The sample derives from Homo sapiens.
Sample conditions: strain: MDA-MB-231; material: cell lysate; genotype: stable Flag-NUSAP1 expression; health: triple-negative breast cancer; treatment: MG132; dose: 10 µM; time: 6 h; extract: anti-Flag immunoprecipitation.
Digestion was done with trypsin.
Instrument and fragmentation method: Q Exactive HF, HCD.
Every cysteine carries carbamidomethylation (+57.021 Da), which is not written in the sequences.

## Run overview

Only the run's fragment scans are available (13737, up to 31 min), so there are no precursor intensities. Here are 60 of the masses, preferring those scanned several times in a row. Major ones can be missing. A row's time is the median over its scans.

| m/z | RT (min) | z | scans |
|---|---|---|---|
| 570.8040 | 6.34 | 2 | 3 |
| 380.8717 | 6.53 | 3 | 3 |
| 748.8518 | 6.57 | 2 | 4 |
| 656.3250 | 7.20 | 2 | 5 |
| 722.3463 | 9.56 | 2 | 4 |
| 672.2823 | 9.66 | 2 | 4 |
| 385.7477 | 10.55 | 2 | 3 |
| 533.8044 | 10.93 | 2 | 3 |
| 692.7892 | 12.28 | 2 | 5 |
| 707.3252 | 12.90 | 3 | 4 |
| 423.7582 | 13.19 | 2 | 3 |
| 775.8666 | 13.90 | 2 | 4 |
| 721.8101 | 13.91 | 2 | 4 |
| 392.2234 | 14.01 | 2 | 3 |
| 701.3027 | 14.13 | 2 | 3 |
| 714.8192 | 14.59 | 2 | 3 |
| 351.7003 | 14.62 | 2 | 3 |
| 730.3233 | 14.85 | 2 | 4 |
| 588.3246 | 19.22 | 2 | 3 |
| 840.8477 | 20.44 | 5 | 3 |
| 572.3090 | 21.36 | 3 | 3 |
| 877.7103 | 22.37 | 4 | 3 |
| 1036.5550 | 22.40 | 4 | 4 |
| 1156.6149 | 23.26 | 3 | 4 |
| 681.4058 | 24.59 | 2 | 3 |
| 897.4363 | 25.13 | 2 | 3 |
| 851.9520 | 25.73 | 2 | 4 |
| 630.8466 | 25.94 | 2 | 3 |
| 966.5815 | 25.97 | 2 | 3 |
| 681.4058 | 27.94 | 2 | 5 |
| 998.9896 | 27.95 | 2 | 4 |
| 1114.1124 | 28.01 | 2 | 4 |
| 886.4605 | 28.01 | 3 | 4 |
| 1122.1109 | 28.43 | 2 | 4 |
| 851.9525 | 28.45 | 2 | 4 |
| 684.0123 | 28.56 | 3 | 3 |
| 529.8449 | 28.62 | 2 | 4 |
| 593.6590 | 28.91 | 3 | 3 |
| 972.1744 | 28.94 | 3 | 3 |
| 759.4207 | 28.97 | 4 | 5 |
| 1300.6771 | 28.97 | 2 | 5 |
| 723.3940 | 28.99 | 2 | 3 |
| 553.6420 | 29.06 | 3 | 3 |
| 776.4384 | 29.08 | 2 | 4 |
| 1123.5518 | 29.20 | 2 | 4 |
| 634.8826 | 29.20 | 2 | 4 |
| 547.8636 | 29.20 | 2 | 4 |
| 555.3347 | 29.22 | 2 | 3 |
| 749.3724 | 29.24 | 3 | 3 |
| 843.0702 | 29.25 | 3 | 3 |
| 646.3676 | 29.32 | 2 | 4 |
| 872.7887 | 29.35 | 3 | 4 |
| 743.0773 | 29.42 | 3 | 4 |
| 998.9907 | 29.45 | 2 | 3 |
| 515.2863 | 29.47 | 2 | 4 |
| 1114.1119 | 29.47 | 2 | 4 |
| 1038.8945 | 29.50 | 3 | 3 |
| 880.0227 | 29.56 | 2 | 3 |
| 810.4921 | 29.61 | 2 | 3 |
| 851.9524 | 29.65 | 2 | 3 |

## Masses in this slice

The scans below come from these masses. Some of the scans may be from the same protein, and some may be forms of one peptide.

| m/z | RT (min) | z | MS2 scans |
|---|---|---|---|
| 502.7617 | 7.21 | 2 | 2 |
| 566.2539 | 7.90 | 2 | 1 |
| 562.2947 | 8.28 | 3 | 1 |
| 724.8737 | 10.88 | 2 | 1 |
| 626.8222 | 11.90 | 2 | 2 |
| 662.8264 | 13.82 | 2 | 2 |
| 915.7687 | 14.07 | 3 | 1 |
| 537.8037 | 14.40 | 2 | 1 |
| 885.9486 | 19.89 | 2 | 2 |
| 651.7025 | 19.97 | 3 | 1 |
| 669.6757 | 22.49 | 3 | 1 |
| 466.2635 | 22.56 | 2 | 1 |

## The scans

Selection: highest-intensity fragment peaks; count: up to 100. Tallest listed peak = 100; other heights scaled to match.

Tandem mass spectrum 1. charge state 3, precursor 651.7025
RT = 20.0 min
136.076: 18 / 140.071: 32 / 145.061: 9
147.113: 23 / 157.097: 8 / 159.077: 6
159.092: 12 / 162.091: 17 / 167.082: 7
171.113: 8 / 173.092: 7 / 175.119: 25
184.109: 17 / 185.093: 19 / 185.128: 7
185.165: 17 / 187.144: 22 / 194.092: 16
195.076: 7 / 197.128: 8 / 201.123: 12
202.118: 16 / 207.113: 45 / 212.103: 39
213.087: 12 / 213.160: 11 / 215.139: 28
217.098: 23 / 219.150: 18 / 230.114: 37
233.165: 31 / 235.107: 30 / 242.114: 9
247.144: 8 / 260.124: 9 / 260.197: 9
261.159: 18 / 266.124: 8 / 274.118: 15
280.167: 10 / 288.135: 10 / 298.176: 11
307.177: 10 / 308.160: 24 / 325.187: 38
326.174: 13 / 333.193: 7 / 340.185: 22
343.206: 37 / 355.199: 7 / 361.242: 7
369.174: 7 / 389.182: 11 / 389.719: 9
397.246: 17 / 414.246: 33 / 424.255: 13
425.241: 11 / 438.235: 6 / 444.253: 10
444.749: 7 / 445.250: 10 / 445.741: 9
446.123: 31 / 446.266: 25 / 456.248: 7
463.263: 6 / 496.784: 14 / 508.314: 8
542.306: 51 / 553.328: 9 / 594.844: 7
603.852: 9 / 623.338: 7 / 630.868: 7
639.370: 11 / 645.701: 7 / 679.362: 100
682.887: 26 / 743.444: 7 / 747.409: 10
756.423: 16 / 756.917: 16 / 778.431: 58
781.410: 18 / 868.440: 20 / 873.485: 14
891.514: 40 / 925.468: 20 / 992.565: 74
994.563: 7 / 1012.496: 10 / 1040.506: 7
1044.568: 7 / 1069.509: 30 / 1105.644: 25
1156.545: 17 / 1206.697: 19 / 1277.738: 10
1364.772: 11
Possible identities:
- QTLVFSATLTLVHQAPAR - 99%
From: ATP-dependent RNA helicase DDX24 (DDX24, Q9GZR7)
Assigned peaks: 159.077 int SA, 173.092 int AT, 175.119 y1, 185.165 int LV-CO, 187.144 int TL-CO, 197.128 int TL-H2O, 202.118 a2, 207.113 int FS-CO, 212.103 b2-H2O, 213.087 b2-NH3, 213.160 int LV, 215.139 int TL, 217.098 int FS-H2O, 219.150 int VF-CO, 230.114 b2, 235.107 int FS, 242.114 int SAT-H2O, 247.144 int VF, 260.124 int SAT, 266.124 int HQ, 325.187 b3-H2O, 326.174 b3-NH3, 340.185 y6(2+), 343.206 y3, 389.719 y7(2+), 414.246 y4, 424.255 b4-H2O, 425.241 b4-NH3, 446.266 y8(2+), 496.784 y9(2+), 542.306 y5, 553.328 y10(2+), 594.844 y11-H2O(2+), 603.852 y11(2+), 639.370 y12(2+), 645.701 precursor-H2O(3+), 679.362 y6, 682.887 y13(2+), 747.409 b7, 756.423 y14(2+), 778.431 y7, 891.514 y8, 992.565 y9, 1044.568 b10-H2O, 1105.644 y10, 1206.697 y11, 1277.738 y12, 1364.772 y13

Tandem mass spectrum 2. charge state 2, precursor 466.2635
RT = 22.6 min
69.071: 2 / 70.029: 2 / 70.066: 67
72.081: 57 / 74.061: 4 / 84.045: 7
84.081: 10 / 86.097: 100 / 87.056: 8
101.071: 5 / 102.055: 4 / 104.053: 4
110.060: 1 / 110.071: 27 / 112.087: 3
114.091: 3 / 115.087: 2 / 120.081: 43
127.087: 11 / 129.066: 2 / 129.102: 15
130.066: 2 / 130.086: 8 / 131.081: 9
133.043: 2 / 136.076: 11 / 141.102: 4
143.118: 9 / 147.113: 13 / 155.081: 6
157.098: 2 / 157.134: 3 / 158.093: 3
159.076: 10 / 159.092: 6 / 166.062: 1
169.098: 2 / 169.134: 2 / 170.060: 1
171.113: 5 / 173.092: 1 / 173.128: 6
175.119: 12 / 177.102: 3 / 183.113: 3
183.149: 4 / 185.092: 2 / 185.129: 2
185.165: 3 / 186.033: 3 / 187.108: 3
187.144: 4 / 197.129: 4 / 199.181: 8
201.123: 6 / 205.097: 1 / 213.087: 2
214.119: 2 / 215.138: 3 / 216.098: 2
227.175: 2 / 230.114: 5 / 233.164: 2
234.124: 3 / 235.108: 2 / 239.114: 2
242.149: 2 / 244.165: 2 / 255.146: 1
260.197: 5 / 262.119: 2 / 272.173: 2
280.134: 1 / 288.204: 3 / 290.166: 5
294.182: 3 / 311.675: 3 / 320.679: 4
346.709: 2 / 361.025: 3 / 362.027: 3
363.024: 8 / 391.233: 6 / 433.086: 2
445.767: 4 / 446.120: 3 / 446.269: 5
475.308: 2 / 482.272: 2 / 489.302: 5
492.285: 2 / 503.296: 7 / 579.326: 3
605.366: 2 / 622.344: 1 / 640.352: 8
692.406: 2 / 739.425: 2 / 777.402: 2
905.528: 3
Possible identities:
- ISREEGLK - 45%
- LSREEGIK - 45%
These differ only by I and L, which have the same mass.
From: Regulator of G-protein signaling 22 (RGS22, Q8NE09) (or a close relative)
Assigned peaks for the first candidate: 84.045 imm(E-H2O), 84.081 imm(K-NH3), 86.097 imm(L/I), 102.055 imm(E), 112.087 imm(R-NH3), 129.102 y1-H2O, 130.086 y1-NH3, 147.113 y1, 173.128 a2, 183.113 b2-H2O, 201.123 b2, 260.197 y2, 446.269 y4

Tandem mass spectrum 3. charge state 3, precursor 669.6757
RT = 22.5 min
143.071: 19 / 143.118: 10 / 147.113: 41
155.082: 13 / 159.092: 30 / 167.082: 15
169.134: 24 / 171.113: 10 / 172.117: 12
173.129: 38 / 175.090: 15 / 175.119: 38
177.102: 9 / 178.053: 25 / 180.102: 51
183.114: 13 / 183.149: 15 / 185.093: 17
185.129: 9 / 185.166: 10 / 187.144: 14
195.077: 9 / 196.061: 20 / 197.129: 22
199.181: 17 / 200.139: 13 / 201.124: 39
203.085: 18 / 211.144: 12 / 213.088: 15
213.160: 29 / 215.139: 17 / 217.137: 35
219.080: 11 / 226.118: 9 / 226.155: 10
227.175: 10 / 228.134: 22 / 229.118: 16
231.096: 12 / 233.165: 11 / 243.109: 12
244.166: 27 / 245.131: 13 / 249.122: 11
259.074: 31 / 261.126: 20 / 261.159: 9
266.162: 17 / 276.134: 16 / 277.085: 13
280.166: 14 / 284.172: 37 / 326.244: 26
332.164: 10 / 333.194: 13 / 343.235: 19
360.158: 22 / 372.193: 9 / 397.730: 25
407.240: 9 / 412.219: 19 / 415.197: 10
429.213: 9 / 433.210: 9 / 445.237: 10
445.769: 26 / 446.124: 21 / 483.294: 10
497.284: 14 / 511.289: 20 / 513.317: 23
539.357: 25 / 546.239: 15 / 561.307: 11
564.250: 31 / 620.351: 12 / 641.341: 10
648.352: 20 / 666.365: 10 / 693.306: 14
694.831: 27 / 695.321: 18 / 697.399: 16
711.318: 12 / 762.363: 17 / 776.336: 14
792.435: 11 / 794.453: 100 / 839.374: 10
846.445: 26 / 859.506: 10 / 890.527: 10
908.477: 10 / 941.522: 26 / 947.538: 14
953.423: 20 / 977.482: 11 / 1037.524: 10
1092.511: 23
Possible identities:
- LM[Oxidation]ATMFQNLFPSINVHK - 95%
From: Suppressor of SWI4 1 homolog (PPAN, Q9NQ55)
Assigned peaks: 147.113 y1, 197.129 b2-CH4SO, 261.126 b2, 266.162 y2-H2O, 284.172 y2, 332.164 b3, 397.730 y7(2+), 412.219 int PSIN, 415.197 b4-H2O, 433.210 b4, 497.284 y4, 511.289 int PSINV, 546.239 b5-H2O, 564.250 b5, 648.352 int PSINVH, 693.306 b6-H2O, 697.399 y6, 711.318 b6, 794.453 y7, 839.374 b7, 941.522 y8, 953.423 b8

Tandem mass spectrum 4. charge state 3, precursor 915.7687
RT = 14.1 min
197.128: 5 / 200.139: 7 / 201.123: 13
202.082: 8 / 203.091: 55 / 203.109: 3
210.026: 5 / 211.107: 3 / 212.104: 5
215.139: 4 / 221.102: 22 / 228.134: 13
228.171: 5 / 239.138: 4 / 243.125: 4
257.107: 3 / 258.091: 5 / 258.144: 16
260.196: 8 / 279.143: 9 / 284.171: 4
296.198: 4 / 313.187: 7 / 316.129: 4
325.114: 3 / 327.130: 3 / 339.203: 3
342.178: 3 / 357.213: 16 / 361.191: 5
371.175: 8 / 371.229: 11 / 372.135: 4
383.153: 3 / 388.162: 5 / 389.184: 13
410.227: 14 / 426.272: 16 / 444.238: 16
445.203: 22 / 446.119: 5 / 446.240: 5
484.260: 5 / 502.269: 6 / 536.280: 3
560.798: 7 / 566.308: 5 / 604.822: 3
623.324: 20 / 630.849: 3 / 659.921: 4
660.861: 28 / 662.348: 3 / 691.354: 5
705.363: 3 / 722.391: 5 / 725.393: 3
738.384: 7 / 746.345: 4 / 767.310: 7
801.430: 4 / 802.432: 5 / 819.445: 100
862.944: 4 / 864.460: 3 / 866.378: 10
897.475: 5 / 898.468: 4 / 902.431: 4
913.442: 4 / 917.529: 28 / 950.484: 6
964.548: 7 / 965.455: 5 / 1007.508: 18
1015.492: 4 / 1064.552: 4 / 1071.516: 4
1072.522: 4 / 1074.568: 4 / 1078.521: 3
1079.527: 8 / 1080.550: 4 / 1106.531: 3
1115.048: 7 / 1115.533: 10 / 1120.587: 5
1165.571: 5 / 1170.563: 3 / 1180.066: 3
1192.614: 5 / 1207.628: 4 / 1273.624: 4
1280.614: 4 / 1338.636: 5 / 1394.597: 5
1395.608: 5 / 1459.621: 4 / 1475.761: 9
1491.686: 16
Possible identities: none found

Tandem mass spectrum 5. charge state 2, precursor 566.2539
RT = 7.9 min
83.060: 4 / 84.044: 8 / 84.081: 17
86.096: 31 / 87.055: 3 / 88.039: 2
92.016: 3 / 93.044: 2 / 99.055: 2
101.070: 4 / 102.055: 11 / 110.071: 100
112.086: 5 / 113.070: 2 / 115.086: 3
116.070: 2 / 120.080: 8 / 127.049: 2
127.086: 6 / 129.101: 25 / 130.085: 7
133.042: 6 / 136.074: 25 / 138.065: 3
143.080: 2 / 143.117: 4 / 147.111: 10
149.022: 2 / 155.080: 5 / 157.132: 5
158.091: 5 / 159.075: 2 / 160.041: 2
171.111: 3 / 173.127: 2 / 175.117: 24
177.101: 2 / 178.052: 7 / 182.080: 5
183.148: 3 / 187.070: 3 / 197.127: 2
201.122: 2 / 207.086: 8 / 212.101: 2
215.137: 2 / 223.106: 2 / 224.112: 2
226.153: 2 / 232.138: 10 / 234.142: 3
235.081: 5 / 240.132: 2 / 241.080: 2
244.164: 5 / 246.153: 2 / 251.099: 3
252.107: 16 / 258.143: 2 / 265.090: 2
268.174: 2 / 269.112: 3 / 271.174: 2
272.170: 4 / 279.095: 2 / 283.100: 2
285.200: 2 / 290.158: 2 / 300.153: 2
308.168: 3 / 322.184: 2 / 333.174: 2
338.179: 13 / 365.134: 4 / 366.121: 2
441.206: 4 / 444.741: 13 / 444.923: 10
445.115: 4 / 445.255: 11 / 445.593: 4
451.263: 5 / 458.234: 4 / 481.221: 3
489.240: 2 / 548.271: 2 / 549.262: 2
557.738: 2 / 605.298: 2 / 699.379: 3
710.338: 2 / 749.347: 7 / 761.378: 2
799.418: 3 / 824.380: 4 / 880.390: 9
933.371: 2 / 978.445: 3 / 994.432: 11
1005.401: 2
Possible identities:
- HNMGSFPEGR - 99%
From: RNA-binding protein 12B (RBM12B, Q8IXT5)
Assigned peaks: 84.044 imm(E-H2O), 87.055 imm(N), 102.055 imm(E), 110.071 imm(H), 112.086 imm(R-NH3), 120.080 imm(F), 158.091 y1-NH3, 175.117 y1, 224.112 a2, 232.138 y2, 235.081 b2-NH3, 252.107 b2, 365.134 b3-H2O, 366.121 b3-NH3, 441.206 y4-NH3, 458.234 y4, 557.738 precursor-NH3(2+), 605.298 y5, 749.347 y7, 880.390 y8, 994.432 y9

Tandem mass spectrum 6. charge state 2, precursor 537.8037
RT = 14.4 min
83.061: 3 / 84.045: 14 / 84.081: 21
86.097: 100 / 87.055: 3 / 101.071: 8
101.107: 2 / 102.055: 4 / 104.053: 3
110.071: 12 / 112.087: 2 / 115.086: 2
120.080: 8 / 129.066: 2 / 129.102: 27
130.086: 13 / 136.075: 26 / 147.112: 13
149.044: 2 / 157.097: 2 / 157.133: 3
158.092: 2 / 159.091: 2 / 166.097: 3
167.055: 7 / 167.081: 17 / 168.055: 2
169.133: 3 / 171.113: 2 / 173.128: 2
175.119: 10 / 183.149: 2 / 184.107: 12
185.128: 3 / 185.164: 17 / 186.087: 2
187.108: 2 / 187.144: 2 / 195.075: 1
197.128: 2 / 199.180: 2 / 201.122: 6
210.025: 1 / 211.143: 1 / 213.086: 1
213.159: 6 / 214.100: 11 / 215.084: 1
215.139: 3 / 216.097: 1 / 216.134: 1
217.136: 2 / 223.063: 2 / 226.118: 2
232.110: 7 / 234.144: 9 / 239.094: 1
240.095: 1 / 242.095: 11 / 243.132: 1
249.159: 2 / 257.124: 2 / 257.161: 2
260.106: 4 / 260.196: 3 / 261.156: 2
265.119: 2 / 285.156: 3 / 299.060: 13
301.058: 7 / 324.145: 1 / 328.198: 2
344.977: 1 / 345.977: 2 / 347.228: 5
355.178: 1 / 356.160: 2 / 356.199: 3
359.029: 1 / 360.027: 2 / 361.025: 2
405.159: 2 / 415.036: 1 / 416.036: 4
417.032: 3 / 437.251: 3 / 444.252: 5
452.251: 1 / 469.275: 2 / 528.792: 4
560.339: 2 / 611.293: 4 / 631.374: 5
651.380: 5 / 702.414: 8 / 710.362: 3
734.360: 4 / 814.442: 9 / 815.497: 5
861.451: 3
Possible identities:
- QMIAANVLSK - 99%
From: ATP-dependent RNA helicase DHX8 (DHX8, Q14562)
Assigned peaks: 84.045 imm(Q-NH3), 84.081 imm(K-NH3), 86.097 imm(L/I), 87.055 imm(N), 101.071 a1, 101.107 imm(K), 104.053 imm(M), 129.102 y1-H2O, 130.086 y1-NH3, 147.112 y1, 216.134 y2-H2O, 232.110 a2, 234.144 y2, 242.095 b2-H2O, 257.124 int AAN, 260.106 b2, 285.156 int ANV, 347.228 y3, 355.178 b3-H2O, 356.160 b3-NH3, 528.792 precursor-H2O(2+), 560.339 y5, 611.293 b6-H2O, 631.374 y6, 702.414 y7, 710.362 b7-H2O, 815.497 y8

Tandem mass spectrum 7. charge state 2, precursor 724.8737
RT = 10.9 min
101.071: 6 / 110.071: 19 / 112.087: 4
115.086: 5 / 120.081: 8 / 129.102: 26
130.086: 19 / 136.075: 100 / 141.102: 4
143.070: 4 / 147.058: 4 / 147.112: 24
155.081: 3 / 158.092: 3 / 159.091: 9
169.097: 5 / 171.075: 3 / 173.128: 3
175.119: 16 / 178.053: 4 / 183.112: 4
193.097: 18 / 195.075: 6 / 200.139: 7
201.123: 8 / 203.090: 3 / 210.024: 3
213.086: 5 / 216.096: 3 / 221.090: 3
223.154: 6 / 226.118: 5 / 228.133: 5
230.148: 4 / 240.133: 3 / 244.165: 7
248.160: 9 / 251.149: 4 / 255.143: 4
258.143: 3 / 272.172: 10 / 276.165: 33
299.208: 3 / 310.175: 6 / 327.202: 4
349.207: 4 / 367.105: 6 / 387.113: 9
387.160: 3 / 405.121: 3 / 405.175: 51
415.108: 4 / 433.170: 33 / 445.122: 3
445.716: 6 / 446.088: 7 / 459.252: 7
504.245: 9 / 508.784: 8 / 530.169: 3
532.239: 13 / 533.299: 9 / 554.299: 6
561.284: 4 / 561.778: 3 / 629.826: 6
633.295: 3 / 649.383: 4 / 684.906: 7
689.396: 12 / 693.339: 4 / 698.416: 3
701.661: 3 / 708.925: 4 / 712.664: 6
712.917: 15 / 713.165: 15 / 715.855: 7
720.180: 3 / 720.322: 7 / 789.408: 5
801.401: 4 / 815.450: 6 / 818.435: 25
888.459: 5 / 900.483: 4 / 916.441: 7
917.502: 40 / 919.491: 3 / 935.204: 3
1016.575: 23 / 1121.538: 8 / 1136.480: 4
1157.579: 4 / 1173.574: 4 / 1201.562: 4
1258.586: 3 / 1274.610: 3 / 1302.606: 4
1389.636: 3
Possible identities:
- RCSRAVEGSGLTR - 90%
From: Isoform 1 of Adhesion G protein-coupled receptor A1 (ADGRA1, Q86SQ6-1)
Assigned peaks: 112.087 imm(R-NH3), 158.092 y1-NH3, 175.119 y1, 276.165 y2, 533.299 y5, 715.855 precursor-H2O(2+), 801.401 y8-NH3, 818.435 y8, 916.441 b8, 1173.574 b11, 1274.610 b12

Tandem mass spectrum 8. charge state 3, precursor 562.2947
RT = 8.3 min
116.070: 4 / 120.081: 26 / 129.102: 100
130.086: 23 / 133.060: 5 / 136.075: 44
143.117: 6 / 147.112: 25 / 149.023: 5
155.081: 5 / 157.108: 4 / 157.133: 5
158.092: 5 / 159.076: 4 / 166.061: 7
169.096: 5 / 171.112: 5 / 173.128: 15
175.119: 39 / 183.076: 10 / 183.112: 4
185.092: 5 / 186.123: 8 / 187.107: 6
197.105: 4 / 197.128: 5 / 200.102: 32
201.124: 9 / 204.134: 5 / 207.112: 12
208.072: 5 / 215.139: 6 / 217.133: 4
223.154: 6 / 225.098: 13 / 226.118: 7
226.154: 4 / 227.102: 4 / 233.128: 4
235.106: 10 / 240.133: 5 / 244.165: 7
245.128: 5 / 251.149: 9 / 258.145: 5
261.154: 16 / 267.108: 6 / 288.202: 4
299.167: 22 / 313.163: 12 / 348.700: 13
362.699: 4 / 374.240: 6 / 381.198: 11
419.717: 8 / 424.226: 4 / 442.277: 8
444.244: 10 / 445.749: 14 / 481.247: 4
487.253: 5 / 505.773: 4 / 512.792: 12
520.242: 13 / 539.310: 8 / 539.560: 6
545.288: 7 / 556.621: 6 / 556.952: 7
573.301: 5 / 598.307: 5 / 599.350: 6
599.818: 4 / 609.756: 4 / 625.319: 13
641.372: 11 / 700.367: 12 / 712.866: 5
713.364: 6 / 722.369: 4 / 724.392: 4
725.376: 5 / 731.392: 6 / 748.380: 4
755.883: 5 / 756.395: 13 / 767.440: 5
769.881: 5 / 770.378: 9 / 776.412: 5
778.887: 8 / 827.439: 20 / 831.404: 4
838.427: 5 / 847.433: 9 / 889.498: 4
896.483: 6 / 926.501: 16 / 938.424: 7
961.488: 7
Possible identities:
- SHRPFVNFGRPEGGK - 99%
From: RNA-binding protein 12B (RBM12B, Q8IXT5)
Assigned peaks: 120.081 imm(F), 129.102 y1-H2O, 130.086 y1-NH3, 147.112 y1, 186.123 y2-H2O, 187.107 y2-NH3, 197.105 a2, 204.134 y2, 225.098 b2, 261.154 y3, 313.163 b5(2+), 362.699 b6(2+), 381.198 b3, 419.717 b7(2+), 424.226 y8(2+), 481.247 y9(2+), 487.253 y5, 556.621 precursor-NH3(3+), 556.952 precursor-NH3(3+) 13C, 599.818 b10(2+), 625.319 b5, 700.367 y7, 712.866 b12(2+), 713.364 b12(2+) 13C, 722.369 y13-NH3(2+), 724.392 b6, 769.881 b14(2+), 770.378 b14(2+) 13C, 838.427 b7, 847.433 y8, 961.488 y9

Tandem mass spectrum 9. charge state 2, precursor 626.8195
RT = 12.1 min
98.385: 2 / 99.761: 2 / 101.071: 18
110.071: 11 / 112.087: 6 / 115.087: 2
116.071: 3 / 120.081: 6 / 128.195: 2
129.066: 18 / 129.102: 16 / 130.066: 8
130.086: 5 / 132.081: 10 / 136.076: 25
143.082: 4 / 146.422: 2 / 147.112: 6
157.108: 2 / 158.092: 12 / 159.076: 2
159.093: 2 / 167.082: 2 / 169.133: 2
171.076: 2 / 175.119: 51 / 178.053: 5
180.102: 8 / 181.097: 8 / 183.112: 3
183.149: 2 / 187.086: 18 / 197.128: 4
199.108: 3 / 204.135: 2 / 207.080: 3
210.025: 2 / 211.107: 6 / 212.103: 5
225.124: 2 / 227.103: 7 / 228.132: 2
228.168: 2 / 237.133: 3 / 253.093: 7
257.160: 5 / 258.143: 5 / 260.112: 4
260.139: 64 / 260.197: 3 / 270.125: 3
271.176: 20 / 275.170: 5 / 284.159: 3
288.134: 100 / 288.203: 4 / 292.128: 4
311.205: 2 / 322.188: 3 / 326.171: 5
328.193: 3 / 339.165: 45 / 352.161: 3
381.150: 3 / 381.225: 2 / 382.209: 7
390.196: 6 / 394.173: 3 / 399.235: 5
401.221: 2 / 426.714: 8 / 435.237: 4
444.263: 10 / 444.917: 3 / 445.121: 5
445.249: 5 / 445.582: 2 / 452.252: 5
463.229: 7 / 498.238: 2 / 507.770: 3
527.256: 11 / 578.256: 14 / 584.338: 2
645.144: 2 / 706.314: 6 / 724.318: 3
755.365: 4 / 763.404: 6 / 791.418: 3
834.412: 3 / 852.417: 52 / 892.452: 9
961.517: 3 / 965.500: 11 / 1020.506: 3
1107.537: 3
Possible identities:
- TWIPEVHDQK - 99%
From: ATP-dependent RNA helicase DDX24 (DDX24, Q9GZR7)
Assigned peaks: 101.071 imm(Q), 110.071 imm(H), 129.102 y1-H2O, 130.086 y1-NH3, 147.112 y1, 159.093 imm(W), 257.160 y2-H2O, 258.143 y2-NH3, 260.139 a2, 270.125 b2-H2O, 275.170 y2, 288.134 b2, 326.171 int PEV, 352.161 int VHD, 381.150 int HDQ, 390.196 y3, 401.221 b3, 426.714 y7(2+), 463.229 int PEVH, 527.256 y4, 578.256 int PEVHD, 706.314 int PEVHDQ, 755.365 y6, 834.412 y7-H2O, 852.417 y7, 965.500 y8

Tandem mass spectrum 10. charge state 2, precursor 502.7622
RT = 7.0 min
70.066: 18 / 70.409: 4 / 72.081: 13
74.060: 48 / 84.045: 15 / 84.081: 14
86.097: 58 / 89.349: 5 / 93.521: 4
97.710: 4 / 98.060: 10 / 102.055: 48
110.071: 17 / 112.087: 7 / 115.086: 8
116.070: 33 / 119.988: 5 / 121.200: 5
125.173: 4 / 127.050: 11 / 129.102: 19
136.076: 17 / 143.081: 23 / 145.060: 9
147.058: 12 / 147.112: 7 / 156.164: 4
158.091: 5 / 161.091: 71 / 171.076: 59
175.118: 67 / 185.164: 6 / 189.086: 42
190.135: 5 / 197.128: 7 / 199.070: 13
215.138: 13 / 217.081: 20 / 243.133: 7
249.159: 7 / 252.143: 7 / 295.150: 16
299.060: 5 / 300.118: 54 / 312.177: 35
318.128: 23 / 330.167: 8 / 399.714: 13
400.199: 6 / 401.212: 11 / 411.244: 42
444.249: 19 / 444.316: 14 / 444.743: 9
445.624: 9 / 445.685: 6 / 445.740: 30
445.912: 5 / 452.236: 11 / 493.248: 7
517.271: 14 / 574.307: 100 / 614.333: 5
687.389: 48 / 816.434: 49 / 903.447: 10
Possible identities:
- TSEIYVHR - 99%
From: ATP-dependent RNA helicase DDX24 (DDX24, Q9GZR7)
Assigned peaks: 72.081 imm(V), 74.060 a1, 84.045 imm(E-H2O), 86.097 imm(L/I), 102.055 imm(E), 110.071 imm(H), 112.087 imm(R-NH3), 136.076 imm(Y), 158.091 y1-NH3, 161.091 a2, 171.076 b2-H2O, 175.118 y1, 189.086 b2, 199.070 int SE-H2O, 215.138 int EI-CO, 217.081 int SE, 243.133 int EI, 295.150 y2-NH3, 300.118 b3-H2O, 312.177 y2, 318.128 b3, 330.167 int SEI, 399.714 y6-H2O(2+), 400.199 int YVH, 411.244 y3, 452.236 y7(2+), 574.307 y4, 687.389 y5, 816.434 y6

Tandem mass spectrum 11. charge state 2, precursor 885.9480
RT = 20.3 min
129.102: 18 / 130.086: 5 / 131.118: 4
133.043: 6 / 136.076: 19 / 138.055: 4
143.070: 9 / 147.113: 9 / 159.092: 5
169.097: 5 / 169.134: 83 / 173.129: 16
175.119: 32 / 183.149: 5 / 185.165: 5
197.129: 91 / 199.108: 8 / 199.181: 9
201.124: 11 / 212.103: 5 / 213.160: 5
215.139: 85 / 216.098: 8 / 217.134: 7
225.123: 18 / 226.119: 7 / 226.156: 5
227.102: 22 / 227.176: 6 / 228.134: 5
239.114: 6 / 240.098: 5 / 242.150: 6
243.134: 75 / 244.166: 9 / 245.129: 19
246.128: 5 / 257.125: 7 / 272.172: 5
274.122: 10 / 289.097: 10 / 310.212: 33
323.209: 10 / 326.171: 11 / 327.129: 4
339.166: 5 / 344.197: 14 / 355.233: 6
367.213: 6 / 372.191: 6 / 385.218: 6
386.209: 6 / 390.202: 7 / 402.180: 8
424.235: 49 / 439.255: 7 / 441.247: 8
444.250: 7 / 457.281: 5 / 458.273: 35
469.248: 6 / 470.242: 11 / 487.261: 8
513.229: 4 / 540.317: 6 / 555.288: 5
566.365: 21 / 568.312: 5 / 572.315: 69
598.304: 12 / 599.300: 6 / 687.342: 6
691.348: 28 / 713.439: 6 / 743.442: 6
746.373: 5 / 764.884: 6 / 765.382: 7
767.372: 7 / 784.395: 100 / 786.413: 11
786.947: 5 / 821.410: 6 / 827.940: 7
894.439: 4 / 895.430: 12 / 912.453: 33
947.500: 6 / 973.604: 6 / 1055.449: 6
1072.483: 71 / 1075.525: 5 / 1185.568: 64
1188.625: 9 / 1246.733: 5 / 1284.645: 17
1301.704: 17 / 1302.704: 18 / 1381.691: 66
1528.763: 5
Possible identities:
- ELFPVLCQPDNPSVR - 99%
From: ATP-dependent RNA helicase DHX8 (DHX8, Q14562)
Assigned peaks: 133.043 imm(C(cam)), 169.134 int PV-CO, 175.119 y1, 185.165 int VL-CO, 197.129 int PV, 212.103 int NP, 213.160 int VL, 215.139 a2, 217.134 int FP-CO, 225.123 b2-H2O, 226.119 int QP, 243.134 b2, 245.129 int FP, 246.128 int LC-CO, 274.122 int LC, 289.097 int CQ, 310.212 int PVL, 327.129 int PDN, 344.197 y3-NH3, 372.191 b3-H2O, 390.202 b3, 402.180 int LCQ, 441.247 y4-NH3, 457.281 int LFPV, 458.273 y4, 469.248 b4-H2O, 470.242 int PVLC, 555.288 y5-NH3, 568.312 b5-H2O, 572.315 y5, 598.304 int PVLCQ, 687.342 y6, 691.348 y12(2+), 764.884 y13(2+), 765.382 y13(2+) 13C, 767.372 y7-NH3, 784.395 y7, 894.439 y8-H2O, 895.430 y8-NH3, 912.453 y8, 1055.449 y9-NH3, 1072.483 y9, 1185.568 y10, 1284.645 y11, 1381.691 y12, 1528.763 y13

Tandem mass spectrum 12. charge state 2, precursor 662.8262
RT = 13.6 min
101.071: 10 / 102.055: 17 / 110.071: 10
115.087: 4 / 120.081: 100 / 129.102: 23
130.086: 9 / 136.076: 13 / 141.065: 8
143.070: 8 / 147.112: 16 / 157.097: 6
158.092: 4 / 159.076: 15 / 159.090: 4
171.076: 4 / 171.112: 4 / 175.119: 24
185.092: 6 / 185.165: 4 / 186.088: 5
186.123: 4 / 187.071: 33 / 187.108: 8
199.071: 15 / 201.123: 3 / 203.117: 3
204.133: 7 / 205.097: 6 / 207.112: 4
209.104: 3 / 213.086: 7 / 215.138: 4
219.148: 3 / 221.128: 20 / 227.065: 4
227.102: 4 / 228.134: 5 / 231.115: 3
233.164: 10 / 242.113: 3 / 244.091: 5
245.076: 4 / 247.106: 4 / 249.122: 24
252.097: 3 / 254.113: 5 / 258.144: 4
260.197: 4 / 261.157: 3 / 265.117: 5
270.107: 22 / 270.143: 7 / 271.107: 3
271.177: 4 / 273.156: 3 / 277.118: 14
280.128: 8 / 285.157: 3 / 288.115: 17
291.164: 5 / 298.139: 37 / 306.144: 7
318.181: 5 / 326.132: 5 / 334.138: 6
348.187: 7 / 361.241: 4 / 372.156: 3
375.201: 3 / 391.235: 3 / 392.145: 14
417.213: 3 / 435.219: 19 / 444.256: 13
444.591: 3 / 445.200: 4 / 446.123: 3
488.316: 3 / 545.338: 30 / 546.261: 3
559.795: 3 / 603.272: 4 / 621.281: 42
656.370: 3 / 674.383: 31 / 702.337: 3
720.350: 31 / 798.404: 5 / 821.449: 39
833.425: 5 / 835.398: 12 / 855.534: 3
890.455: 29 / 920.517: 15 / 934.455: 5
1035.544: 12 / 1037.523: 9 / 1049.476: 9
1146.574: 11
Possible identities:
- CFLALDDETLK - 95%
From: Coiled-coil domain-containing protein 106 (CCDC106, Q9BWC9)
Assigned peaks: 102.055 imm(E), 120.081 imm(F), 129.102 y1-H2O, 130.086 y1-NH3, 147.112 y1, 260.197 y2, 361.241 y3, 417.213 y7(2+), 702.337 b6-H2O, 720.350 b6, 833.425 y7

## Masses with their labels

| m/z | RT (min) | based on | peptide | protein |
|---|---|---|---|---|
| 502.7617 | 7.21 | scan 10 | TSEIYVHR | DDX24 |
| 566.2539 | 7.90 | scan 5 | HNMGSFPEGR | RBM12B |
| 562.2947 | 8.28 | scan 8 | SHRPFVNFGRPEGGK | RBM12B |
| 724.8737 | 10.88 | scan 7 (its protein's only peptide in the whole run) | RCSRAVEGSGLTR | ADGRA1 (rests on one peptide) |
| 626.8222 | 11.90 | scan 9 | TWIPEVHDQK | DDX24 |
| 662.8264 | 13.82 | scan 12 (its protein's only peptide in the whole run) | CFLALDDETLK | CCDC106 (rests on one peptide) |
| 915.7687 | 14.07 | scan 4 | not assigned | - |
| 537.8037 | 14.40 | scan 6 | QMIAANVLSK | DHX8 |
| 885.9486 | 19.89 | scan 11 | ELFPVLCQPDNPSVR | DHX8 |
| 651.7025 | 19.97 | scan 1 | QTLVFSATLTLVHQAPAR | DDX24 |
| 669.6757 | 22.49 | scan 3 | LM[Oxidation]ATMFQNLFPSINVHK | PPAN |
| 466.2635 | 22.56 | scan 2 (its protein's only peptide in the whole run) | ISREEGLK (I or L uncertain) | RGS22 (or a close relative) (rests on one peptide) |

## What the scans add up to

- Scans 1, 9 and 10: 3 peptides of ATP-dependent RNA helicase DDX24 (DDX24, Q9GZR7). These scans cover residues 179-188, 502-519 and 667-674 of its 859 residues.
- Scans 5 and 8: 2 peptides of RNA-binding protein 12B (RBM12B, Q8IXT5). These scans cover residues 881-895 and 901-910 of its 1001 residues.
- Scans 6 and 11: 2 peptides of ATP-dependent RNA helicase DHX8 (DHX8, Q14562). These scans cover residues 117-131 and 404-413 of its 1220 residues.